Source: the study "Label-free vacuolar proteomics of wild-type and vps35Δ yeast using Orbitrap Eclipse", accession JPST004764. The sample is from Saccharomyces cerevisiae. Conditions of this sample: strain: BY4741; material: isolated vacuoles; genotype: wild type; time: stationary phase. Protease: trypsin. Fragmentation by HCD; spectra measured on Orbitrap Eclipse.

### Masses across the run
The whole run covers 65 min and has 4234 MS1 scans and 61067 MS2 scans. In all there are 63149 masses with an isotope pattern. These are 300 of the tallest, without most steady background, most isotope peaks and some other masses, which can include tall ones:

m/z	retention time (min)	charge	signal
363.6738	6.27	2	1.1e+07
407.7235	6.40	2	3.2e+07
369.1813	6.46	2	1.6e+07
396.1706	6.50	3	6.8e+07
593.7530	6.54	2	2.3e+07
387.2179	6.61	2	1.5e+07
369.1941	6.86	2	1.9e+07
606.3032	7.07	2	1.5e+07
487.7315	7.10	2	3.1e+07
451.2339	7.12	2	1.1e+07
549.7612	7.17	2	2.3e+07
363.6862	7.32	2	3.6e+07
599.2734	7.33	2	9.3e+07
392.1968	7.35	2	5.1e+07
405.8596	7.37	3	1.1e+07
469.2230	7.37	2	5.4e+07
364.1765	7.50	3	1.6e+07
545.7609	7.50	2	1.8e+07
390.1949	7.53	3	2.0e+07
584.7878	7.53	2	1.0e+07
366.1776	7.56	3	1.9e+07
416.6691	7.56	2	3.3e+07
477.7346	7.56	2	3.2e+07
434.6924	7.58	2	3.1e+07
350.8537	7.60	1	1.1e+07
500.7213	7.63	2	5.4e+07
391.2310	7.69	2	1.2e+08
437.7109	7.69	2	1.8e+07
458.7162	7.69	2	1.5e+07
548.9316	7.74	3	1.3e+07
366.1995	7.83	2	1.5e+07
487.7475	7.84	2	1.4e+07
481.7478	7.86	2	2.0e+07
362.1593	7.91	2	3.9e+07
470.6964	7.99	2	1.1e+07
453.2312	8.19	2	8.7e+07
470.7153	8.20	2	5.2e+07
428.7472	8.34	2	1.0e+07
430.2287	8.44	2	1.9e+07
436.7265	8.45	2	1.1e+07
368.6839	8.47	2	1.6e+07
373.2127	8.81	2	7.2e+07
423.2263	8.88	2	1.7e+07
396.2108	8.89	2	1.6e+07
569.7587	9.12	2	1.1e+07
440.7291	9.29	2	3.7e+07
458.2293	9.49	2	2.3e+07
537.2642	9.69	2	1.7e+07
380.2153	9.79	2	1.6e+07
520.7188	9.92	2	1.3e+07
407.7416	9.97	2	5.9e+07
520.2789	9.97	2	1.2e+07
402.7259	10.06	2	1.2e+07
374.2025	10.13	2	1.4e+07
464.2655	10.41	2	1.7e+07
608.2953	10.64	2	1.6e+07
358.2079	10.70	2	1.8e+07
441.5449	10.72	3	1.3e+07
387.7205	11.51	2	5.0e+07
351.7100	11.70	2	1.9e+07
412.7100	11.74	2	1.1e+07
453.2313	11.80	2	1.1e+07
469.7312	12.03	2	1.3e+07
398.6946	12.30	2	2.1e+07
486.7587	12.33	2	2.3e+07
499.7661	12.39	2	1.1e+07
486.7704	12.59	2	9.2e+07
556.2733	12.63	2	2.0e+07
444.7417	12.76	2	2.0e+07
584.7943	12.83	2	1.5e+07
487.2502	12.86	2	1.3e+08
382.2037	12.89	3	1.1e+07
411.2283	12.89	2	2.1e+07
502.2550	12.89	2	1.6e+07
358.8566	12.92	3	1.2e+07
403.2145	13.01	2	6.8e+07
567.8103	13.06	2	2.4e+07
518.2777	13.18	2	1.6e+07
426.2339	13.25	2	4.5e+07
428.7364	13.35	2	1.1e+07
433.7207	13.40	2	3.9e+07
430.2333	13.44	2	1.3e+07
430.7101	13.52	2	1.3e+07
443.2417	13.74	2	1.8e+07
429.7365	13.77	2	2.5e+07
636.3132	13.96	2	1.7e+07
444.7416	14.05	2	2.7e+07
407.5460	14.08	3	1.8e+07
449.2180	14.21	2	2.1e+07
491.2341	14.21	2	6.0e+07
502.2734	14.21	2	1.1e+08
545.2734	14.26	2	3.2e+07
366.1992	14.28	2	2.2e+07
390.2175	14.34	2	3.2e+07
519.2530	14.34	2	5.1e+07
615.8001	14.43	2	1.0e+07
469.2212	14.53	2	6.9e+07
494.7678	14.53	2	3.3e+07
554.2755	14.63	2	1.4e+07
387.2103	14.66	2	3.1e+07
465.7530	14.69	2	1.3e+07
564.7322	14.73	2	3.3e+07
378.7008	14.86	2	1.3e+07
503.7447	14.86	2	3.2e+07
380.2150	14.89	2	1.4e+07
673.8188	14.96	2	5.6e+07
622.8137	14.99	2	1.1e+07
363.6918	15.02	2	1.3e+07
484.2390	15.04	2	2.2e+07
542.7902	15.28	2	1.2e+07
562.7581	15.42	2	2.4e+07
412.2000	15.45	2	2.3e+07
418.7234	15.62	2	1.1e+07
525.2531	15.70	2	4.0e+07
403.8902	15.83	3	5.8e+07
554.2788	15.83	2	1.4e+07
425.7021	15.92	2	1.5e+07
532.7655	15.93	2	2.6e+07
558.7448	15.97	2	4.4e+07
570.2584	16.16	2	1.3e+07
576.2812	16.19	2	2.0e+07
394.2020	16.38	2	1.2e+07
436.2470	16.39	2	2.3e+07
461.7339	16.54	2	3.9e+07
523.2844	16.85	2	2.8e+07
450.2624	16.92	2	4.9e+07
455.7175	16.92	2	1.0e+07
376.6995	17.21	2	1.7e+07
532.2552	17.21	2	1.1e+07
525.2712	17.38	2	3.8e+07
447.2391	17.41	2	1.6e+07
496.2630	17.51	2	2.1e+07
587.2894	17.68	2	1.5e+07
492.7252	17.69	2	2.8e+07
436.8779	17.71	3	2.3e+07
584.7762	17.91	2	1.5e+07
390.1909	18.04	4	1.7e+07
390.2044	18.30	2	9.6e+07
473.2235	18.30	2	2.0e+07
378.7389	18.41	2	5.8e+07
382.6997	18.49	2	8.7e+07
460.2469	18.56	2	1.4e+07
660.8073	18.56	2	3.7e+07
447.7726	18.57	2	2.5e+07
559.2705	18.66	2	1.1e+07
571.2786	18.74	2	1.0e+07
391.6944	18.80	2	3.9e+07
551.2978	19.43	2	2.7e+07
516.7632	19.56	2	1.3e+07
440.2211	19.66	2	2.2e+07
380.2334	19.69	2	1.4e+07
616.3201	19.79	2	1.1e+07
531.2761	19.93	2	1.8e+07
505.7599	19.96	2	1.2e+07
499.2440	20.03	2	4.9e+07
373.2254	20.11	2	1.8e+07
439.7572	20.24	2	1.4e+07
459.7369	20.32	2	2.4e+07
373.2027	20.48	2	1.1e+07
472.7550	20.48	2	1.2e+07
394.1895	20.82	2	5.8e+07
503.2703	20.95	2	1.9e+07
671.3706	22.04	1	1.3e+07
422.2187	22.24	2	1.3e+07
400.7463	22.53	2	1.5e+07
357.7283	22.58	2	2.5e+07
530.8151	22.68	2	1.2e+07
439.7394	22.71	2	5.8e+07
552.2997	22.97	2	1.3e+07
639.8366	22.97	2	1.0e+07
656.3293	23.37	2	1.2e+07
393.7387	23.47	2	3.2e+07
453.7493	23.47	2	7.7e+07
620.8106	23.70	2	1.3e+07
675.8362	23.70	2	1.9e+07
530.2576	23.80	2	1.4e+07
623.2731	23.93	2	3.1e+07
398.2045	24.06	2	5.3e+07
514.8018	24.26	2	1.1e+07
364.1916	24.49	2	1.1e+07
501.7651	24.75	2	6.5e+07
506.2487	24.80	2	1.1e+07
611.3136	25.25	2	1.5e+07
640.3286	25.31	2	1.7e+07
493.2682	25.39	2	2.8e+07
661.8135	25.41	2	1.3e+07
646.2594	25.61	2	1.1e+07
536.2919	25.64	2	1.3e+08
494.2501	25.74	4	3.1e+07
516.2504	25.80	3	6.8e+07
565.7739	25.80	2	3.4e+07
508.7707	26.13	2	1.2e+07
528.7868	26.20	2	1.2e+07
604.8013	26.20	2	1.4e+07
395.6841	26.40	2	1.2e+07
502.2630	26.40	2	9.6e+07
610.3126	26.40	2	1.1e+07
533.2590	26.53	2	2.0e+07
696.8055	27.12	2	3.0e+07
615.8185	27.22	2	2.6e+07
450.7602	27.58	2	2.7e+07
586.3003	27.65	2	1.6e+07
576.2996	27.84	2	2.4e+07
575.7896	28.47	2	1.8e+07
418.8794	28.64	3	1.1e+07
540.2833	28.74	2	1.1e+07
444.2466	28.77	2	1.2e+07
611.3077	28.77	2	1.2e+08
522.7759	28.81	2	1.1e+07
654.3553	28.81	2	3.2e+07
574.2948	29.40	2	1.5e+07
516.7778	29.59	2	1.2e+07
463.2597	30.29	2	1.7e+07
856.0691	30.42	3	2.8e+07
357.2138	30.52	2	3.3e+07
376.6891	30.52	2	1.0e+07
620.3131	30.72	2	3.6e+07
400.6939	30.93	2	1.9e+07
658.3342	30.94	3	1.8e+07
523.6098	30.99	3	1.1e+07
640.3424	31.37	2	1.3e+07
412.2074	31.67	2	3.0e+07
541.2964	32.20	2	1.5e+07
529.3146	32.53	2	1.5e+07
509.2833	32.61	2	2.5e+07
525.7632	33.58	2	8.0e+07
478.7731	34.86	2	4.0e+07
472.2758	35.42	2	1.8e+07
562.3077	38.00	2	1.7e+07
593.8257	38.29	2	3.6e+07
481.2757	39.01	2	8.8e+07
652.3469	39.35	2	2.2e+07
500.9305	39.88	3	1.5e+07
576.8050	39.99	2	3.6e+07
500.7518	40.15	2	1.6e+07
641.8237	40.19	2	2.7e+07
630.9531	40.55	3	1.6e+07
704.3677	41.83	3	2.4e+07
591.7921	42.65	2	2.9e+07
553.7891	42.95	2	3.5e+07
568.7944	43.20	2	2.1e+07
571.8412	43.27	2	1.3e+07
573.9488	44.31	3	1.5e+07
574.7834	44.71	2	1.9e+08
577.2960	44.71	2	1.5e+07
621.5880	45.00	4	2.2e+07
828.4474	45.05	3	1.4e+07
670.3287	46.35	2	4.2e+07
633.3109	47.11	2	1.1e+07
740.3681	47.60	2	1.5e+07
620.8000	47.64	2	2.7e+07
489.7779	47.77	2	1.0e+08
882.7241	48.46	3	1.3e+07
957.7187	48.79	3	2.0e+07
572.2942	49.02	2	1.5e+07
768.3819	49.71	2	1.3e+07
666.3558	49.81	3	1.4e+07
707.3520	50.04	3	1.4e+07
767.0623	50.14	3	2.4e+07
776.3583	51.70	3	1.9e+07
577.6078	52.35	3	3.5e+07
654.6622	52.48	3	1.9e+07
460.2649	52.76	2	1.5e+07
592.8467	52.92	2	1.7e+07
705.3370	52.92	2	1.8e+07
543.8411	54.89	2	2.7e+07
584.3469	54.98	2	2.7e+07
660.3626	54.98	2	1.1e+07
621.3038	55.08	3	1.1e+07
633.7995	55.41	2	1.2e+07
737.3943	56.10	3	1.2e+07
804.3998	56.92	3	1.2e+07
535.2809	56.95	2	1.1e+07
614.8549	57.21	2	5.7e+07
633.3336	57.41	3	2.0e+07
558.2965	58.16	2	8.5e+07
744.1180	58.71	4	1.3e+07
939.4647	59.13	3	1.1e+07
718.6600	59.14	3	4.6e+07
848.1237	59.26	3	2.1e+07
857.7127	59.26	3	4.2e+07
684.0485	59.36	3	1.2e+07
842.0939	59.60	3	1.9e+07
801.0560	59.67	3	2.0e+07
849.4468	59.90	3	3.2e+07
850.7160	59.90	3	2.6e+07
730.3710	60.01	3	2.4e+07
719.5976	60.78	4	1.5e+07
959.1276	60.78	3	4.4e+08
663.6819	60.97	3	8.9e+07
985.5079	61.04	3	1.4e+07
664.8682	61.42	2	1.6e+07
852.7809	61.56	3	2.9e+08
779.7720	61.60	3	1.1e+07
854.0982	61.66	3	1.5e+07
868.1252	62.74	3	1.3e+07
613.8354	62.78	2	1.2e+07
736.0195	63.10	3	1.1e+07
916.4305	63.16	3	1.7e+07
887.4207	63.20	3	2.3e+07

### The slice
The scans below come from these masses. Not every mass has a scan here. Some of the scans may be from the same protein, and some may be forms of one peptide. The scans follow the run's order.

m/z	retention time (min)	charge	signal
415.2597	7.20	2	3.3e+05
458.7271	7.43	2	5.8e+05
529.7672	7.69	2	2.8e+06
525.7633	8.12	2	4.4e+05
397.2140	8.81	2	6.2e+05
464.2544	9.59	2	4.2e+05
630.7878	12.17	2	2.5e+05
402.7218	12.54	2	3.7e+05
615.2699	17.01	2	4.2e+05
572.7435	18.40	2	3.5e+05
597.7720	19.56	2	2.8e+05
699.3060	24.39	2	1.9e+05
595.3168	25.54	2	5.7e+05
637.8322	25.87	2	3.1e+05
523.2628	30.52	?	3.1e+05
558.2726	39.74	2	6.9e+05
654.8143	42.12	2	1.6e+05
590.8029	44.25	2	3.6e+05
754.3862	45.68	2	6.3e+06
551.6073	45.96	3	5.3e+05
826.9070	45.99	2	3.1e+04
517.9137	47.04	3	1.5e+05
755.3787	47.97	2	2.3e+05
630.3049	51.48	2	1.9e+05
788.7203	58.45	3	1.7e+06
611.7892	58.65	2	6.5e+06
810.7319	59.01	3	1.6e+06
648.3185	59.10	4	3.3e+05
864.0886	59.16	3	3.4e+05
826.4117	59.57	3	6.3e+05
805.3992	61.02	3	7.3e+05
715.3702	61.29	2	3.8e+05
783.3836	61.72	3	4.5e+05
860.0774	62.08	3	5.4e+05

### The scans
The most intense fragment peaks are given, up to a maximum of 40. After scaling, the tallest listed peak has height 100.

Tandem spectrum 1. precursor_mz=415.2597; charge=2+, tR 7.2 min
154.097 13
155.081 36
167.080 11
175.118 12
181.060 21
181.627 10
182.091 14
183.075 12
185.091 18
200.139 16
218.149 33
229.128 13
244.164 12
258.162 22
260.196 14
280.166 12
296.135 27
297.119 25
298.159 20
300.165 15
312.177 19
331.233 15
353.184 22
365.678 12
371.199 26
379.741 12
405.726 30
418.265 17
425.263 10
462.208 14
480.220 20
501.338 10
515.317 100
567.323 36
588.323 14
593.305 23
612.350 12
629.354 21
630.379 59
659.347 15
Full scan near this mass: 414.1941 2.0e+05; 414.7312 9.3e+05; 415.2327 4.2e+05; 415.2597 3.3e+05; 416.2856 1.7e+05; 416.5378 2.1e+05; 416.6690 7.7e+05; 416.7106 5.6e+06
Assigned peaks: -
Putative peptide: no peptide assigned

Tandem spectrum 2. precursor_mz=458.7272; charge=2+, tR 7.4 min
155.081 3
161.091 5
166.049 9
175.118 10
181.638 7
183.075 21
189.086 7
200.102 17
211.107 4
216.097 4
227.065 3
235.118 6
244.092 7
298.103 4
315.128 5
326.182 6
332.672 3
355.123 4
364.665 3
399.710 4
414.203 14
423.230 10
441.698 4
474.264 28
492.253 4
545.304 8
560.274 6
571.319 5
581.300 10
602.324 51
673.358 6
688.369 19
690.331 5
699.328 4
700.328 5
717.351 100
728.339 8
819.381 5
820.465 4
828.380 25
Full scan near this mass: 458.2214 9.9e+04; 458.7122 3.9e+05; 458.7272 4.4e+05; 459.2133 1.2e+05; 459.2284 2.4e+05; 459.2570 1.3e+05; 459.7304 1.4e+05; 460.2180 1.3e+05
Assigned peaks: 175.118: y1 +R; 474.264: y4 +GIE; 545.304: y5 +A; 602.324: y6 +G; 717.351: y7 +D; 200.102: b2 +AQ; 315.128: b3 +D; 700.328: y7-NH3; 828.380: y8-NH3; 414.203: y8-H2O++; 183.075: b2-NH3; 298.103: b3-NH3; 355.123: b4-NH3; 216.097: int QD-CO; 244.092: int QD
Putative peptide: AQDGAGIER
Confidence: 99%
Source protein: Large ribosomal subunit protein uL3 (RPL3, P14126)

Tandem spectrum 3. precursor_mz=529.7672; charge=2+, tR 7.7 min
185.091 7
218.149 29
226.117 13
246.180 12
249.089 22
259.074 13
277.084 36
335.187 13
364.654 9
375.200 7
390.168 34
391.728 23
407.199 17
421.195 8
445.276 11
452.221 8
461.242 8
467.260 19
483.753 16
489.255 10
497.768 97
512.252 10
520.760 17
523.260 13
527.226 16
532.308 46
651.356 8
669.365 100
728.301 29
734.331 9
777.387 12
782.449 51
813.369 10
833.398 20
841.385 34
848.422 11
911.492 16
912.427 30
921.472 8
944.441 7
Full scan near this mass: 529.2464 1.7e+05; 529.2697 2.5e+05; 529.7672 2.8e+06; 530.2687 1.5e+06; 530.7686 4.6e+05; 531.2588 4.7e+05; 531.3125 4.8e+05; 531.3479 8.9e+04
Assigned peaks: 218.149: y2 +AK; 445.276: y4 +NL; 532.308: y5 +S; 669.365: y6 +H; 335.187: y6++; 782.449: y7 +I; 391.728: y7++; 911.492: y8 +E; 277.084: b2 +M(ox)E; 390.168: b3 +I; 527.226: b4 +H; 728.301: b6 +SN; 364.654: b6++; 841.385: b7 +L; 421.195: b7++; 912.427: b8 +A; 651.356: y6-H2O; 259.074: b2-H2O; 777.387: b7-CH4SO; 848.422: b8-CH4SO; 249.089: a2; 497.768: precursor-CH4SO++; 520.760: precursor-H2O++; 452.221: int IHSN
Putative peptide: M(ox)EIHSNLAK
Confidence: 99%
Source protein: Dehydrodolichyl diphosphate synthase complex subunit NUS1 (NUS1, Q12063)

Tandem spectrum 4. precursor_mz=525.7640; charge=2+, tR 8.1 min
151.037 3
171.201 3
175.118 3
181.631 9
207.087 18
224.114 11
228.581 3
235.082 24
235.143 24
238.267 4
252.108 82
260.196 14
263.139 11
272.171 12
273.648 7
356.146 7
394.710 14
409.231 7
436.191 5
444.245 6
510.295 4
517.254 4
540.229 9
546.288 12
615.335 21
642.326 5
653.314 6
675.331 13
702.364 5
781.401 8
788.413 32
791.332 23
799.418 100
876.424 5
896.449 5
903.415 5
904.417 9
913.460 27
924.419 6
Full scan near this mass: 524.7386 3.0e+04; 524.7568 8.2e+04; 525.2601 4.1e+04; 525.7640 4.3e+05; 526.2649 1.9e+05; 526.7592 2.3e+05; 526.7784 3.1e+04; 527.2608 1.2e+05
Assigned peaks: 260.196: y2 +IK; 615.335: y5 +PEE; 702.364: y6 +S; 799.418: y7 +P; 913.460: y8 +N; 252.108: b2 +HN; 436.191: b4 +PS; 791.332: b7 +PEE; 904.417: b8 +I; 781.401: y7-H2O; 235.082: b2-NH3; 224.114: a2; 876.424: a8; 517.254: precursor-NH3++; 356.146: int PEE; 540.229: int PSPEE; 653.314: int PSPEEI
Putative peptide: HNPSPEEIK
Confidence: 99%
Source protein: Casein kinase I homolog HRR25 (HRR25, P29295)

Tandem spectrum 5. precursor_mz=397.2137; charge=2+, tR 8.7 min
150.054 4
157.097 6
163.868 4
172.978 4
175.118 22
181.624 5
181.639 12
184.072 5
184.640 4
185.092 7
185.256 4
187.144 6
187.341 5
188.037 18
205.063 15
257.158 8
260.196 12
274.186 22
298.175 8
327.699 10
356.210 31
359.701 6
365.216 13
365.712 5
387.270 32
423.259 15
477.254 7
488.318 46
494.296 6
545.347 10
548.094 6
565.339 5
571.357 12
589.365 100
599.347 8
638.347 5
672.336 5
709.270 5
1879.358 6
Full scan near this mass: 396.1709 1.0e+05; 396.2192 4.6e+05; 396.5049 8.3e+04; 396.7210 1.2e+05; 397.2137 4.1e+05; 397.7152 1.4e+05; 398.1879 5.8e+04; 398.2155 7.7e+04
Assigned peaks: 175.118: y1 +R; 274.186: y2 +V; 387.270: y3 +I; 488.318: y4 +T; 589.365: y5 +T; 205.063: b2 +GM(ox); 257.158: y2-NH3; 571.357: y5-H2O; 359.701: y6-H2O++; 365.216: precursor-CH4SO++
Putative peptide: GM(ox)TTIVR
Confidence: 99%
Source protein: Large ribosomal subunit protein uL3 (RPL3, P14126)

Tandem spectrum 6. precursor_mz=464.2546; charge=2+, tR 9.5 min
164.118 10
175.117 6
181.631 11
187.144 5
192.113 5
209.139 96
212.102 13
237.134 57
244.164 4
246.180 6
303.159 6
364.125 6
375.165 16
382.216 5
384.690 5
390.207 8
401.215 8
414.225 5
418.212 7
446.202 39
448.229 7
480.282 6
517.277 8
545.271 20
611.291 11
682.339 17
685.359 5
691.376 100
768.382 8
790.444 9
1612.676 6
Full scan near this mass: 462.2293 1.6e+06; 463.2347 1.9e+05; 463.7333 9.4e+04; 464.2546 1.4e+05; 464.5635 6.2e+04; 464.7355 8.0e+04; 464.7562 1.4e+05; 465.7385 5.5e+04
Assigned peaks: 246.180: y2 +VK; 480.282: y4 +YA; 691.376: y6 +PN; 790.444: y7 +V; 237.134: b2 +HV; 448.229: b4 +PN; 611.291: b5 +Y; 209.139: a2; 212.102: int PN; 375.165: int PNY; 446.202: int PNYA; 545.271: int PNYAV
Putative peptide: HVPNYAVK
Confidence: 99%
Source protein: Dehydrodolichyl diphosphate synthase complex subunit NUS1 (NUS1, Q12063)

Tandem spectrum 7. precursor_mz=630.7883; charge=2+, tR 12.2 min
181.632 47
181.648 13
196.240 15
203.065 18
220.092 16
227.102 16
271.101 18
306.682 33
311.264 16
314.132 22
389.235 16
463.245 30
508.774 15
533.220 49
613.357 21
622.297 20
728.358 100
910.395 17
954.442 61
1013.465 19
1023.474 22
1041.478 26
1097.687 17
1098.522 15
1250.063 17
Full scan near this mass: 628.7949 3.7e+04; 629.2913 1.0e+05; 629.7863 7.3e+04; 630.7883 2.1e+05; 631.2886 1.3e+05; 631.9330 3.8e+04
Assigned peaks: 220.092: y2 +SN; 533.220: y5 +PES; 728.358: b6; 954.442: b8 +PE; 1041.478: b9 +S; 203.065: y2-NH3; 1023.474: b9-H2O; 227.102: int PE; 314.132: int PES
Putative peptide: IERDDVPESSN
Confidence: 70%
Source protein: Dehydrodolichyl diphosphate synthase complex subunit NUS1 (NUS1, Q12063), if the peptide is right

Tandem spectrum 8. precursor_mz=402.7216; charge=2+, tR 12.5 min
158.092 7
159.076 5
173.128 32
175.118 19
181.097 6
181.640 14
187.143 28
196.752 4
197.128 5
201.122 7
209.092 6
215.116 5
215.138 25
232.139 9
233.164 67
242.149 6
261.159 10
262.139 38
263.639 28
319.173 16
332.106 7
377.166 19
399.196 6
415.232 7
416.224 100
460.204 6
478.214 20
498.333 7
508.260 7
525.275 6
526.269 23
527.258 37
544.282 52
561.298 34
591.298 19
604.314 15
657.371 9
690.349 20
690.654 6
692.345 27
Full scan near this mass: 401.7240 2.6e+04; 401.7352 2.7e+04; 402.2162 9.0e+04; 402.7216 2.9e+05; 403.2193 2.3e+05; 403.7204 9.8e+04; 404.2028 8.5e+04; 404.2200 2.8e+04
Assigned peaks: 175.118: y1 +R; 232.139: y2 +G; 319.173: y3 +S; 416.224: y4 +P; 544.282: y5 +Q; 657.371: y6 +I; 261.159: b2 +FI; 158.092: y1-NH3; 215.116: y2-NH3; 399.196: y4-NH3; 526.269: y5-H2O; 527.258: y5-NH3; 263.639: y5-H2O++; 233.164: a2; 242.149: int IQ
Putative peptide: FIQPSGR
Confidence: 99%
Source protein: S-adenosylmethionine synthase 1 (SAM1, P10659) (or a close relative)

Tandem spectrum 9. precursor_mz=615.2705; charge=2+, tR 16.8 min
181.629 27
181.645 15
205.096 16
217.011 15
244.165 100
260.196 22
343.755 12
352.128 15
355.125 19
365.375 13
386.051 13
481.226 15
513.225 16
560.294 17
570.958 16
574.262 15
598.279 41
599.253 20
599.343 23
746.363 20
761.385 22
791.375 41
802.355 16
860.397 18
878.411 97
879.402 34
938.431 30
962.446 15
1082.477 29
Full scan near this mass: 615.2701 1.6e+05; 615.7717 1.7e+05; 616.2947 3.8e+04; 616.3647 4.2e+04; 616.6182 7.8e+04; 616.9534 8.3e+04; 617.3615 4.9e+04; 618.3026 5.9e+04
Assigned peaks: 260.196: y2 +LK; 791.375: y7; 878.411: y8 +S; 513.225: y9++ +M(ox); 205.096: b2 +FG; 352.128: b3 +M(ox); 860.397: y8-H2O; 481.226: y9-CH4SO++
Putative peptide: FGM(ox)SGSEEELK
Confidence: 99%
Source protein: Phospholipid-transporting ATPase DNF2 (DNF2, Q12675)

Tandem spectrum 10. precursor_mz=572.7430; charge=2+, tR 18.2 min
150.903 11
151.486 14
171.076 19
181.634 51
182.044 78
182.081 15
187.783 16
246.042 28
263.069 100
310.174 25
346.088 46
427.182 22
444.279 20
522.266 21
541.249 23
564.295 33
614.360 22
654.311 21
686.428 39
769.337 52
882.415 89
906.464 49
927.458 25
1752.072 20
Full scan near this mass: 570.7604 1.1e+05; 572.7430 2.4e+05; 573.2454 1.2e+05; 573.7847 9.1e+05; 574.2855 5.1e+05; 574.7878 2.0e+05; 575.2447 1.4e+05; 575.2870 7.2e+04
Assigned peaks: 182.081: y1 +Y; 310.174: y2 +K; 654.311: y5 +ENT; 769.337: y6 +D; 882.415: y7 +L; 263.069: b2 +DM(ox); 427.182: b4-CH4SO
Putative peptide: DM(ox)LDENTKY
Confidence: 99%
Source protein: S-adenosylmethionine synthase 1 (SAM1, P10659) (or a close relative)

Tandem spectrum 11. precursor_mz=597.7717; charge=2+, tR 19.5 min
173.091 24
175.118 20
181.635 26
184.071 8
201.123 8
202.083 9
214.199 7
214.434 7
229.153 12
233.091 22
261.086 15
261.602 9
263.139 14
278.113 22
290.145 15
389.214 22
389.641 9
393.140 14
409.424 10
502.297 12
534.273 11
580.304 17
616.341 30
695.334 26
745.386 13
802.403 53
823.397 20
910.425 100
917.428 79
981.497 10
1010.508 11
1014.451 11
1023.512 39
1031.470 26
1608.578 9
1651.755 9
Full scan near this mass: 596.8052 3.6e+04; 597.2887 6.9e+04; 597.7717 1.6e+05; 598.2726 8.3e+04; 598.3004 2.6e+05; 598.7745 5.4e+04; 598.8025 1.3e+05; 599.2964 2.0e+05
Assigned peaks: 175.118: y1 +R; 290.145: y2 +D; 389.214: y3 +V; 502.297: y4 +L; 616.341: y5 +N; 745.386: y6 +E; 802.403: y7 +G; 917.428: y8 +D; 1031.470: y9 +N; 278.113: b2 +YN; 393.140: b3 +D; 1014.451: y9-NH3; 261.086: b2-NH3
Putative peptide: YNDGENLVDR
Confidence: 99%
Source protein: Phospholipid-transporting ATPase DNF2 (DNF2, Q12675)

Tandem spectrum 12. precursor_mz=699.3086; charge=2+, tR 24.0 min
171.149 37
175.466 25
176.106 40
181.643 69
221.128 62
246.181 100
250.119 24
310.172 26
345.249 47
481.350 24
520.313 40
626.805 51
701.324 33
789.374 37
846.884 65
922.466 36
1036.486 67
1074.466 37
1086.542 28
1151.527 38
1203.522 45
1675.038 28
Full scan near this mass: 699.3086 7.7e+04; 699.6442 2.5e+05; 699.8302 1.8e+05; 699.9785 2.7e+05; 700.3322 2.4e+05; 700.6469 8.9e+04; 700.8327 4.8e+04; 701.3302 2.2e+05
Assigned peaks: -
Putative peptide: none found

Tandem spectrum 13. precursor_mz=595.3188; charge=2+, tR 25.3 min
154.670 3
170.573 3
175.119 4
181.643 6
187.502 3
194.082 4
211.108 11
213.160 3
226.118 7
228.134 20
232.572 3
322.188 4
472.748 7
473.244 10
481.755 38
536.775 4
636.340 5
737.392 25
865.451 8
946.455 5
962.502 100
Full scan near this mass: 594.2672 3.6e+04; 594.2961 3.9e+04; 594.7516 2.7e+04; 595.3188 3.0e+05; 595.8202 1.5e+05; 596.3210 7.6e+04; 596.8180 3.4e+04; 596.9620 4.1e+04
Assigned peaks: 175.119: y1 +R; 322.188: y2 +F; 636.340: y5 +SNI; 737.392: y6 +T; 865.451: y7 +Q; 962.502: y8 +P; 481.755: y8++; 228.134: b2 +VQ; 472.748: y8-H2O++; 473.244: y8-NH3++; 536.775: y9-H2O++; 211.108: b2-NH3; 226.118: int QP
Putative peptide: VQPQTSNIFR
Confidence: 99%
Source protein: Vacuolar protein sorting-associated protein 16 (VPS16, Q03308)

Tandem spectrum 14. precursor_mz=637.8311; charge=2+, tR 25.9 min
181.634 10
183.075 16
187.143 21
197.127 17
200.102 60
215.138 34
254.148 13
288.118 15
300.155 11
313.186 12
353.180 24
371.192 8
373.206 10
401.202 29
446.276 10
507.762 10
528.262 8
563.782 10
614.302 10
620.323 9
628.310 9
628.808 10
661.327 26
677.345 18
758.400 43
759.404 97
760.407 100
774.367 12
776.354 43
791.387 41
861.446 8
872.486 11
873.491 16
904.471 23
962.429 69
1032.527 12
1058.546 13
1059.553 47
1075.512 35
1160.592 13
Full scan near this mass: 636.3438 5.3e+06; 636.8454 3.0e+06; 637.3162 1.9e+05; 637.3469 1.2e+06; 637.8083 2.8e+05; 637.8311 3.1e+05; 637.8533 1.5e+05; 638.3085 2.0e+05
Assigned peaks: 620.323: y6; 677.345: y7 +G; 791.387: y8 +N; 904.471: y9 +L; 1032.527: y10 +Q; 371.192: b3 +EIQ; 774.367: y8-NH3; 507.762: y10-H2O++; 353.180: b3-H2O; 215.138: a2
Putative peptide: EIQLNGGSISEK
Confidence: 90%
Source protein: Large ribosomal subunit protein uL3 (RPL3, P14126)

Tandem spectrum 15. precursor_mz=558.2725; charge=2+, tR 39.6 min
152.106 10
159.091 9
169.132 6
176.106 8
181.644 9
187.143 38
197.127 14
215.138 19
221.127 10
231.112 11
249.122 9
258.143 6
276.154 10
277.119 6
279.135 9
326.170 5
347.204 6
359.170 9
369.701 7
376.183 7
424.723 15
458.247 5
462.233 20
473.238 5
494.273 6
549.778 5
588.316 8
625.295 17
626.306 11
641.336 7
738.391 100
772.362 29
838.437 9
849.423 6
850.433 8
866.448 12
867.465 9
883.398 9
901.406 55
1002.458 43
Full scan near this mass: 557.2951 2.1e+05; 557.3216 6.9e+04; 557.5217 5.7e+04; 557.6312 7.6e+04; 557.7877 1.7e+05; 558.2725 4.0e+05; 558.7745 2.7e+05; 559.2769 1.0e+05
Assigned peaks: 276.154: y2 +EK; 462.233: y3 +W; 625.295: y4 +Y; 772.362: y5 +F; 901.406: y6 +E; 1002.458: y7 +T; 215.138: b2 +LT; 258.143: y2-H2O; 883.398: y6-H2O; 197.127: b2-H2O; 326.170: b3-H2O; 473.238: b4-H2O; 187.143: a2; 249.122: int EF-CO; 277.119: int EF; 159.091: imm(W)
Putative peptide: LTEFYWEK
Confidence: 99%
Source protein: Dehydrodolichyl diphosphate synthase complex subunit NUS1 (NUS1, Q12063)

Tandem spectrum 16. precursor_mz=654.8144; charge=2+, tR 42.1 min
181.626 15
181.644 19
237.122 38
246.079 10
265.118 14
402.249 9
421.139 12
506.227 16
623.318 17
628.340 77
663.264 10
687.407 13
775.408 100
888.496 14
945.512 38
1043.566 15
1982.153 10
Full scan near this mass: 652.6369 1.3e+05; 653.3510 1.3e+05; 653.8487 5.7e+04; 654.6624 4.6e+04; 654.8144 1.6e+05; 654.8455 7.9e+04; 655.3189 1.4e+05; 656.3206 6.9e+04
Assigned peaks: 402.249: y3 +LNR; 628.340: y5 +PE; 775.408: y6 +F; 888.496: y7 +I; 945.512: y8 +G; 421.139: b4
Putative peptide: TDM(ox)GIFPELNR
Confidence: 99%
Source protein: Nucleoporin NUP170 (NUP170, P38181)

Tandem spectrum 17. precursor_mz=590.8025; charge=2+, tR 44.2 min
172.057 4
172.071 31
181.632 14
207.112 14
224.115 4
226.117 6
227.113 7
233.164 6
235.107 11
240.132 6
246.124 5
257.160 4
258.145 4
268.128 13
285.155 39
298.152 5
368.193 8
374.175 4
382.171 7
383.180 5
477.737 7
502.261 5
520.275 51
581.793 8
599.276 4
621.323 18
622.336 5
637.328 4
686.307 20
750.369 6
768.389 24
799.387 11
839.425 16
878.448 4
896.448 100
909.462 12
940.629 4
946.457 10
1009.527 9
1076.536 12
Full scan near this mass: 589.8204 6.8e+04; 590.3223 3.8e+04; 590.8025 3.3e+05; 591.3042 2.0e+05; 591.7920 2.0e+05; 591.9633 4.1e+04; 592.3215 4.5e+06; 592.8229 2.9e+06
Assigned peaks: 520.275: y4; 621.323: y5 +T; 768.389: y6 +F; 839.425: y7 +A; 896.448: y8 +G; 1009.527: y9 +L; 172.071: b2 +NG; 285.155: b3 +L; 258.145: y2-H2O; 502.261: y4-H2O; 268.128: b3-NH3; 257.160: a3; 581.793: precursor-H2O++
Putative peptide: NGLGAFTPFEK
Confidence: 99%
Source protein: Nucleoporin NUP170 (NUP170, P38181)

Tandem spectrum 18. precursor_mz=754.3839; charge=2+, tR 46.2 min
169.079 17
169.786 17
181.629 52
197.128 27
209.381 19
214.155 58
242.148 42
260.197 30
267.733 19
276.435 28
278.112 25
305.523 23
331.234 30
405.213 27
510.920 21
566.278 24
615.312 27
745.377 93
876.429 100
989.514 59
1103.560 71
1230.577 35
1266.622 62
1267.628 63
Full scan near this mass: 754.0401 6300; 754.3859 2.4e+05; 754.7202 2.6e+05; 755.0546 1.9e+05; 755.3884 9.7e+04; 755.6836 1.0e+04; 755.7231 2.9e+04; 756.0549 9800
Assigned peaks: 260.197: y2 +LK; 331.234: y3 +A; 876.429: y8; 989.514: y9 +L; 1103.560: y10 +N; 1266.622: y11 +Y; 242.148: b2 +QL; 405.213: b3 +Y; 615.312: b5-NH3; 214.155: a2; 745.377: precursor-H2O++; 278.112: int YN; 1267.628: y11 isotope
Putative peptide: QLYNLDDDSIALK
Confidence: 99%
Source protein: Vacuolar protein sorting-associated protein 16 (VPS16, Q03308)

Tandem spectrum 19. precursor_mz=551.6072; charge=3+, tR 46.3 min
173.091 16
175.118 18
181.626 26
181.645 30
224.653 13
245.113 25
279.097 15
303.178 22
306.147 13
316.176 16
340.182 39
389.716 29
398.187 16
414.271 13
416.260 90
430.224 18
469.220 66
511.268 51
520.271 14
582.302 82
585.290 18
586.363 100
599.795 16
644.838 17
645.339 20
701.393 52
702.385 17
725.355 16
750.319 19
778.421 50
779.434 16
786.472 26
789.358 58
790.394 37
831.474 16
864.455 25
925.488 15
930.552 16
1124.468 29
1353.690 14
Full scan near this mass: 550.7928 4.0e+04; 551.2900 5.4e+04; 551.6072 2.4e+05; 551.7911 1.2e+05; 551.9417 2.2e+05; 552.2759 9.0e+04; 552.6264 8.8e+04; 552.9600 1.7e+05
Assigned peaks: 175.118: y1 +R; 303.178: y2 +Q; 416.260: y3 +L; 586.363: y5 +GI; 701.393: y6 +D; 864.455: y7 +Y; 398.187: b3 +HLM(ox); 511.268: b4 +L; 789.358: b6 +YD; 1124.468: b9 +YDG; 725.355: b6-CH4SO
Putative peptide: HLM(ox)LYDYDGILQR
Confidence: 99%
Source protein: Dehydrodolichyl diphosphate synthase complex subunit NUS1 (NUS1, Q12063)

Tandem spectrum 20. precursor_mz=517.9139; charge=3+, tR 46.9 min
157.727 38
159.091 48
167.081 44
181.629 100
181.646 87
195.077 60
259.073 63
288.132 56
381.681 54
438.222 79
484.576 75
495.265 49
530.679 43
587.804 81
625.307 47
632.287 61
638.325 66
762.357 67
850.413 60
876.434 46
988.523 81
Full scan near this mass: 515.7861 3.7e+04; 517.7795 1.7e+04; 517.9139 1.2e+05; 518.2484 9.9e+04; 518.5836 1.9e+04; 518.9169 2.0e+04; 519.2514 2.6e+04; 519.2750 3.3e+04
Assigned peaks: 762.357: y5; 381.681: y5++; 438.222: y6++ +I; 988.523: y7 +L; 587.804: y8++ +W; 638.325: y9++ +T; 259.073: b2-H2O; 288.132: int TW; 159.091: imm(W)
Putative peptide: EM(ox)TWLIHEWYK
Confidence: 99%
Source protein: Nucleoporin NUP170 (NUP170, P38181)

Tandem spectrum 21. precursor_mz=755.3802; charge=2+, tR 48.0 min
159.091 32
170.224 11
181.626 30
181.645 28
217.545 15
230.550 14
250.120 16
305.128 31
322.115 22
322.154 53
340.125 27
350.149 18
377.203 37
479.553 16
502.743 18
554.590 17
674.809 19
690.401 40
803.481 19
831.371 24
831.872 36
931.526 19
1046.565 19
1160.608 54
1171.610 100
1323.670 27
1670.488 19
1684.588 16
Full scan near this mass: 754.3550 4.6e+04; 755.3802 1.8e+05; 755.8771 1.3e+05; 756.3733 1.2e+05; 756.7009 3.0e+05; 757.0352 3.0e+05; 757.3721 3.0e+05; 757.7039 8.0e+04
Assigned peaks: 377.203: y3 +TEK; 690.401: y6 +SLI; 803.481: y7 +I; 1046.565: y9 +DQ; 1160.608: y10 +N; 1323.670: y11 +Y; 350.149: b2 +WY; 322.154: a2; 159.091: imm(W)
Putative peptide: WYNDQISLITEK
Confidence: 99%
Source protein: Ino eighty subunit 5 (IES5, P40060)

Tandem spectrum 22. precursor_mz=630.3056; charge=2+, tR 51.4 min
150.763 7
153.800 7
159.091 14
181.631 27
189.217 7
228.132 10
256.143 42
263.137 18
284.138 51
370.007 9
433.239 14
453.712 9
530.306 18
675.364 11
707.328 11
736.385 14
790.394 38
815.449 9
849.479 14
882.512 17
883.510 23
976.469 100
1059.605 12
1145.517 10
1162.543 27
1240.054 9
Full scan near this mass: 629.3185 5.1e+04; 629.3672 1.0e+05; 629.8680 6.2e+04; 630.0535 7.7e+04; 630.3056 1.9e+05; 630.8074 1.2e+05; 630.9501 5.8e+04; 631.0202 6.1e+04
Assigned peaks: 433.239: y5; 675.364: y7 +EI; 790.394: y8 +D; 976.469: y9 +W; 1162.543: y10 +W; 284.138: b2 +PW; 1145.517: y10-NH3; 256.143: a2; 159.091: imm(W)
Putative peptide: PWWDEISAGAK
Confidence: 99%
Source protein: Serine/threonine-protein kinase RCK2 (RCK2, P38623)

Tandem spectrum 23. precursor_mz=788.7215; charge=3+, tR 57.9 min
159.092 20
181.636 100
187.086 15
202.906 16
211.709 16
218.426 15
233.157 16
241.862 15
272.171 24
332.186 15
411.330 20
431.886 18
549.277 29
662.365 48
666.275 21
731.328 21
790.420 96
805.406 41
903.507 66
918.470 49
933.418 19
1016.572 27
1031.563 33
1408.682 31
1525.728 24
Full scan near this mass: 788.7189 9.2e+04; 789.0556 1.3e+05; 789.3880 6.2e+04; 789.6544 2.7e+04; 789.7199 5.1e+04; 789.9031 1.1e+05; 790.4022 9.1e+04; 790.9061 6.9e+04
Assigned peaks: 272.171: y2 +PR; 549.277: y4 +NY; 662.365: y5 +L; 790.420: y6 +Q; 903.507: y7 +L; 1016.572: y8 +L; 933.418: b7; 731.328: b11++; 666.275: b10-NH3++; 159.092: imm(W)
Putative peptide: QTFHQQYWDNLLQLNYPR
Confidence: 90%
Source protein: Mannan polymerase complexes subunit MNN9 (MNN9, P39107)

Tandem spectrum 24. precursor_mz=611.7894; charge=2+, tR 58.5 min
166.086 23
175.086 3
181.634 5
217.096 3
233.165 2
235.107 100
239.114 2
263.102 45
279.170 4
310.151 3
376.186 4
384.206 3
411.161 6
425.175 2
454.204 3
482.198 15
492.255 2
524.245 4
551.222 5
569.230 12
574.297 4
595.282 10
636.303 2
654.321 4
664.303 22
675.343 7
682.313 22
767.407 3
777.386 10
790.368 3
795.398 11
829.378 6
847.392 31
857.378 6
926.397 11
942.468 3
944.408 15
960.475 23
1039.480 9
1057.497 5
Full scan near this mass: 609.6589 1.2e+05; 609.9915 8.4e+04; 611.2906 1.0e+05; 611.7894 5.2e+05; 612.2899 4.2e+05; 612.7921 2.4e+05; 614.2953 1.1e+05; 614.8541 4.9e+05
Assigned peaks: 790.368: y7; 944.408: b9-H2O
Putative peptide: TVTMTENQGNK
Confidence: 60%
Source protein: AP-3 complex subunit beta (APL6, P46682), if the peptide is right

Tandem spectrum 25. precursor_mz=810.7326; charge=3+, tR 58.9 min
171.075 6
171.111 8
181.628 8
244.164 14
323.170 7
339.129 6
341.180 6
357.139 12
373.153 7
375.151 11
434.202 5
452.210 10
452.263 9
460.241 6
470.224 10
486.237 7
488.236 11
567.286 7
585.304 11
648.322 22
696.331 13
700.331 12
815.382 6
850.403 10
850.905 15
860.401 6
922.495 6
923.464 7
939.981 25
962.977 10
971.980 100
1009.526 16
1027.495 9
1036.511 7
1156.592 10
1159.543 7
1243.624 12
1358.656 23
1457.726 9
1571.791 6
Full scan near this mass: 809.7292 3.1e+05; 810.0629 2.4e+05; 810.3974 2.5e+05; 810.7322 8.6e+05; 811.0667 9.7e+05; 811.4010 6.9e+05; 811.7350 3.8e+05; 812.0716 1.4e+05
Assigned peaks: 244.164: y2 +PK; 452.263: y4 +HA; 567.286: y5 +D; 696.331: y6 +E; 922.495: y8 +LL; 1009.526: y9 +S; 1156.592: y10 +F; 1243.624: y11 +S; 1358.656: y12 +D; 1457.726: y13 +V; 923.464: y17++; 971.980: y18++ +P; 1036.511: y19++ +E; 171.111: b2 +IG; 488.236: b5 +STE; 850.905: y15-NH3++; 939.981: y18-CH4SO++; 962.977: y18-H2O++; 1027.495: y19-H2O++; 341.180: b4-H2O; 470.224: b5-H2O; 460.241: a5; 373.153: int PGAM(ox); 375.151: int GSTE; 486.237: int PGAM(ox)L; 585.304: int PGAM(ox)LV
Putative peptide: IGSTEPGAM(ox)LVDSFSLLEDHAPK
Confidence: 99%
Source protein: Vacuolar protein sorting-associated protein 16 (VPS16, Q03308)

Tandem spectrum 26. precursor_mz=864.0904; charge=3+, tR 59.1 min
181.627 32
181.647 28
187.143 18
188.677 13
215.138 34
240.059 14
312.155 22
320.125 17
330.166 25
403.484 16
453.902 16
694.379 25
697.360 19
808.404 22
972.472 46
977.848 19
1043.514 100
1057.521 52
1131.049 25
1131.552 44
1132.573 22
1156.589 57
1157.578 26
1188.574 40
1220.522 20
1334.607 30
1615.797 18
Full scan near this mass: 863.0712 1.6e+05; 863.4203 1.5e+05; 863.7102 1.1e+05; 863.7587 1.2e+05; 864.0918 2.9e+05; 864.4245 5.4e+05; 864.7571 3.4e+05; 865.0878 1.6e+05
Assigned peaks: 694.379: y6; 1043.514: y9 +PHD; 1156.589: y10 +I; 972.472: y16++; 1057.521: y18++ +GI; 1131.049: y19++ +F; 1188.574: y20++ +D; 215.138: b2 +LT; 330.166: b3 +D; 312.155: b3-H2O; 187.143: a2; 320.125: int DFG; 1131.552: y19++ isotope
Putative peptide: LTDFGISDWYHVIPHDYTSPVK
Confidence: 90%
Source protein: Serine/threonine-protein kinase PTK2/STK2 (PTK2, P47116)

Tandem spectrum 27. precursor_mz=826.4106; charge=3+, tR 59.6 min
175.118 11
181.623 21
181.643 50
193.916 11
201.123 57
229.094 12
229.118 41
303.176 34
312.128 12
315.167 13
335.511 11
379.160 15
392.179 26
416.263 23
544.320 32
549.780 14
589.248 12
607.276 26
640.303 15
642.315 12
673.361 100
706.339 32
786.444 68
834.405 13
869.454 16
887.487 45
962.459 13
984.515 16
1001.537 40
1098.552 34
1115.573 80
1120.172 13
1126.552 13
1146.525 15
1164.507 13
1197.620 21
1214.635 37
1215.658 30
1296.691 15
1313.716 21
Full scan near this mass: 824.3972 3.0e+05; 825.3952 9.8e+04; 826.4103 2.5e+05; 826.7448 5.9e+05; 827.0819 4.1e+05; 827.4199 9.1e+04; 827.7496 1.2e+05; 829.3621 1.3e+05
Assigned peaks: 175.118: y1 +R; 303.176: y2 +Q; 416.263: y3 +L; 544.320: y4 +Q; 673.361: y5 +E; 786.444: y6 +I; 887.487: y7 +T; 1001.537: y8 +N; 1115.573: y9 +N; 1214.635: y10 +V; 1313.716: y11 +V; 229.118: b2 +DL; 392.179: b3 +Y; 607.276: b5 +SQ; 706.339: b6 +V; 834.405: b7 +Q; 1164.507: b10 +NSE; 984.515: y8-NH3; 1098.552: y9-NH3; 549.780: y9-NH3++; 1197.620: y10-NH3; 1296.691: y11-NH3; 1146.525: b10-H2O; 201.123: a2; 229.094: int NN; 315.167: int SQV; 379.160: int YSQ
Putative peptide: DLYSQVQNSEVVNNTIEQLQR
Confidence: 99%
Source protein: Vacuolar protein sorting-associated protein 16 (VPS16, Q03308)

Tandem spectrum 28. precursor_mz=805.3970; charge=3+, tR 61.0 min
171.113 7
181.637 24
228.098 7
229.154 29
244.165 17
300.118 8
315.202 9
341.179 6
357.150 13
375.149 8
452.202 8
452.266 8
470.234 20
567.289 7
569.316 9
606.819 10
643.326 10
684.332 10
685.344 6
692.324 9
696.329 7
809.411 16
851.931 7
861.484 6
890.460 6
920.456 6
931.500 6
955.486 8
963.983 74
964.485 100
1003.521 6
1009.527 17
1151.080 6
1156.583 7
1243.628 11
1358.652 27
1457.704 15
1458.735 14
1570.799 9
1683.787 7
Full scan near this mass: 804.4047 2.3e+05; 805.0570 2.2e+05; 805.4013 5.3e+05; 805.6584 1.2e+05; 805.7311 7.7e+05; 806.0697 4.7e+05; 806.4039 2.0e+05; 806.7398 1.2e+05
Compared with scan 25, the neutral mass is about 16.01 Da lighter. The peaks in common include scan 25's y4, y5, y6, y9, y10, y11, y12 and y13. Shifted by that mass, divided by the ion's charge: scan 25's y18++ to 963.983.
Assigned peaks: 244.165: y2 +PK; 315.202: y3 +A; 452.266: y4 +H; 567.289: y5 +D; 696.329: y6 +E; 809.411: y7 +L; 1009.527: y9 +SL; 1156.583: y10 +F; 1243.628: y11 +S; 1358.652: y12 +D; 1457.704: y13 +V; 1570.799: y14 +L; 963.983: y18++; 171.113: b2 +IG; 341.179: b4-H2O; 375.149: int GSTE; 964.485: y18++ isotope
Putative peptide: IGSTEPGAMLVDSFSLLEDHAPK
Confidence: 99%
Source protein: Vacuolar protein sorting-associated protein 16 (VPS16, Q03308)

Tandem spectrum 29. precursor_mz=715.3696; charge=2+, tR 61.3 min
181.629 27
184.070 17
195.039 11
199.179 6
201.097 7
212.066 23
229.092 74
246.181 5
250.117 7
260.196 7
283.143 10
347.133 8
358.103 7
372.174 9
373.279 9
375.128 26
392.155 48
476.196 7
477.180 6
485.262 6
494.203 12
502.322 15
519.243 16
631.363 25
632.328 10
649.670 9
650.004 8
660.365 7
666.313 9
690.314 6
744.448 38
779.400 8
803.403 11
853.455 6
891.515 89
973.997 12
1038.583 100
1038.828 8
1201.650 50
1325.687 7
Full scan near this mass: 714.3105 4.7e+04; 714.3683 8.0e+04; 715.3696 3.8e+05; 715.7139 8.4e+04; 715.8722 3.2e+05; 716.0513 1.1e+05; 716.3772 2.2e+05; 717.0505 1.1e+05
Assigned peaks: 260.196: y2 +IK; 373.279: y3 +I; 502.322: y4 +E; 631.363: y5 +E; 744.448: y6 +L; 891.515: y7 +F; 1038.583: y8 +F; 1201.650: y9 +Y; 229.092: b2 +NN; 392.155: b3 +Y; 212.066: b2-NH3; 375.128: b3-NH3; 201.097: a2; 372.174: int LEE; 485.262: int LEEI; 519.243: int FLEE
Putative peptide: NNYFFLEEIIK
Confidence: 99%
Source protein: DnaJ-like chaperone JEM1 (JEM1, P40358)

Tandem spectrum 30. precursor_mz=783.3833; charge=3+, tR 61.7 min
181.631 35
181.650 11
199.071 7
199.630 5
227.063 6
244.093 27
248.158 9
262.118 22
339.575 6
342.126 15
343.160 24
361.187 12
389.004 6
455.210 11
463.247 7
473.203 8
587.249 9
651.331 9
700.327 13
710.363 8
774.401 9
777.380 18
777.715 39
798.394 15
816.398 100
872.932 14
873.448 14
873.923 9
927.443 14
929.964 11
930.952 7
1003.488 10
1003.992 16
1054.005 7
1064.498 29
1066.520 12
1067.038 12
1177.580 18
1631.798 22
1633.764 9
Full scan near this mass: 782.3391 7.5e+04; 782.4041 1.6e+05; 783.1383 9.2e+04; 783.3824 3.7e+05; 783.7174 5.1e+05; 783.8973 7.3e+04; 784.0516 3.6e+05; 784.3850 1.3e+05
Assigned peaks: 248.158: y2 +TK; 463.247: y4 +SQ; 651.331: y6 +ST; 798.394: y7 +F; 927.443: y8 +E; 1064.498: y9 +H; 1177.580: y10 +L; 710.363: y12++ +EI; 1631.798: y14 +PD; 816.398: y14++; 872.932: y15++ +I; 929.964: y16++ +N; 1003.488: y17++ +F; 244.093: b2 +QD; 343.160: b3 +V; 227.063: b2-NH3; 473.203: b4-NH3; 587.249: b5-NH3; 700.327: b6-NH3; 777.380: precursor-H2O+++; 777.715: precursor-NH3+++; 262.118: int FN; 361.187: int VFN; 455.210: int IPDE; 1003.992: y17++ isotope
Putative peptide: QDVFNIPDEILHEFSTSQTK
Confidence: 99%
Source protein: Nucleoporin NUP170 (NUP170, P38181)

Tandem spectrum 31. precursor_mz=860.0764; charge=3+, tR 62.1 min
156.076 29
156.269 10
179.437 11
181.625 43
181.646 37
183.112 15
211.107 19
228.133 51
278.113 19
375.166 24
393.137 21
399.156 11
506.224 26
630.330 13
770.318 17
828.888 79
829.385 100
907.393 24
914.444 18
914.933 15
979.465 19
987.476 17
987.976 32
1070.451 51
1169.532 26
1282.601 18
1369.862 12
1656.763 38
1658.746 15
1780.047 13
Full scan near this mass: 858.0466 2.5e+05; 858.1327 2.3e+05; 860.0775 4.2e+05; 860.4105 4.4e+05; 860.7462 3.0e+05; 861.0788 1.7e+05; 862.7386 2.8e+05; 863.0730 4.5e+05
Assigned peaks: 156.076: y1 +H; 399.156: y3 +EN; 770.318: y6 +IEE; 907.393: y7 +H; 1070.451: y8 +Y; 1169.532: y9 +V; 1282.601: y10 +L; 1656.763: y13 +PNY; 828.888: y13++; 987.476: y16++ +FGL; 228.133: b2 +LN; 506.224: b4 +YD; 211.107: b2-NH3; 278.113: int NY; 375.166: int PNY; 393.137: int NYD; 829.385: y13++ isotope; 987.976: y16++ isotope
Putative peptide: LNYDVFGLPNYLVYHIEEENH
Confidence: 99%
Source protein: Mannan polymerase complexes subunit MNN9 (MNN9, P39107)

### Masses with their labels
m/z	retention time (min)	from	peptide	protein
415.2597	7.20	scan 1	unlabelled	-
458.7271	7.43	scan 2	AQDGAGIER	RPL3
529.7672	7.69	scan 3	M(ox)EIHSNLAK	NUS1
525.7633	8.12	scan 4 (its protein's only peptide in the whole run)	HNPSPEEIK	HRR25 (rests on one peptide)
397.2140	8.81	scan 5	GM(ox)TTIVR	RPL3
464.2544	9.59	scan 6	HVPNYAVK	NUS1
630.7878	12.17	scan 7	IERDDVPESSN (uncertain)	NUS1, if the peptide is right
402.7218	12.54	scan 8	FIQPSGR	SAM1 (or a close relative)
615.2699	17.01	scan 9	FGM(ox)SGSEEELK	DNF2
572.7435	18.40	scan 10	DM(ox)LDENTKY	SAM1 (or a close relative)
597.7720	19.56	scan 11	YNDGENLVDR	DNF2
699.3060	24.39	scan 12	unlabelled	-
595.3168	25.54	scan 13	VQPQTSNIFR	VPS16
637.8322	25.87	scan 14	EIQLNGGSISEK	RPL3
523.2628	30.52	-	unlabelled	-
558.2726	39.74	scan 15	LTEFYWEK	NUS1
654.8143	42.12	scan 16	TDM(ox)GIFPELNR	NUP170
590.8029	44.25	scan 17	NGLGAFTPFEK	NUP170
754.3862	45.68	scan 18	QLYNLDDDSIALK	VPS16
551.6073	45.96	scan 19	HLM(ox)LYDYDGILQR	NUS1
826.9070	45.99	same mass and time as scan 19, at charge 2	HLM(ox)LYDYDGILQR	NUS1
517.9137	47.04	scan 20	EM(ox)TWLIHEWYK	NUP170
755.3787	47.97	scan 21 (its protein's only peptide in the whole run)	WYNDQISLITEK	IES5 (rests on one peptide)
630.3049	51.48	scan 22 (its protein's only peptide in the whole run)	PWWDEISAGAK	RCK2 (rests on one peptide)
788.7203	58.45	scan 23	QTFHQQYWDNLLQLNYPR	MNN9
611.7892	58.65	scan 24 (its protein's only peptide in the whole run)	TVTMTENQGNK (uncertain)	APL6, if the peptide is right (rests on one peptide)
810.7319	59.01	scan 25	IGSTEPGAM(ox)LVDSFSLLEDHAPK	VPS16
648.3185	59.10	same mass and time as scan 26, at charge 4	LTDFGISDWYHVIPHDYTSPVK	PTK2
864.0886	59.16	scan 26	LTDFGISDWYHVIPHDYTSPVK	PTK2
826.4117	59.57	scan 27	DLYSQVQNSEVVNNTIEQLQR	VPS16
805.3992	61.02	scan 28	IGSTEPGAMLVDSFSLLEDHAPK	VPS16
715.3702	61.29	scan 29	NNYFFLEEIIK	JEM1
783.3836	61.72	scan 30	QDVFNIPDEILHEFSTSQTK	NUP170
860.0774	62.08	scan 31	LNYDVFGLPNYLVYHIEEENH	MNN9

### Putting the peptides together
- Scans 2, 5 and 14: 3 peptides of Large ribosomal subunit protein uL3 (RPL3, P14126). These scans cover residues 52-58, 138-146 and 180-191 of its 387 residues.
- Scans 3, 6, 15 and 19: 4 peptides of Dehydrodolichyl diphosphate synthase complex subunit NUS1 (NUS1, Q12063). These scans cover residues 193-205, 212-220, 226-233 and 342-349 of its 375 residues. Scan 7 may belong here too.
- Scans 8 and 10: 2 peptides of S-adenosylmethionine synthase 1 (SAM1, P10659). These scans cover residues 221-236 of its 382 residues. Each could also come from a close relative.
- Scans 9 and 11: 2 peptides of Phospholipid-transporting ATPase DNF2 (DNF2, Q12675). These scans cover residues 419-428 and 1088-1098 of its 1612 residues.
- Scans 13, 18, 25, 27 and 28: 4 peptides of Vacuolar protein sorting-associated protein 16 (VPS16, Q03308). These scans cover residues 293-325, 512-524 and 612-632 of its 798 residues.
- Scans 16, 17, 20 and 30: 4 peptides of Nucleoporin NUP170 (NUP170, P38181). These scans cover residues 140-181 and 1447-1457 of its 1502 residues.
- Scans 23 and 31: 2 peptides of Mannan polymerase complexes subunit MNN9 (MNN9, P39107). These scans cover residues 124-141 and 375-395 of its 395 residues.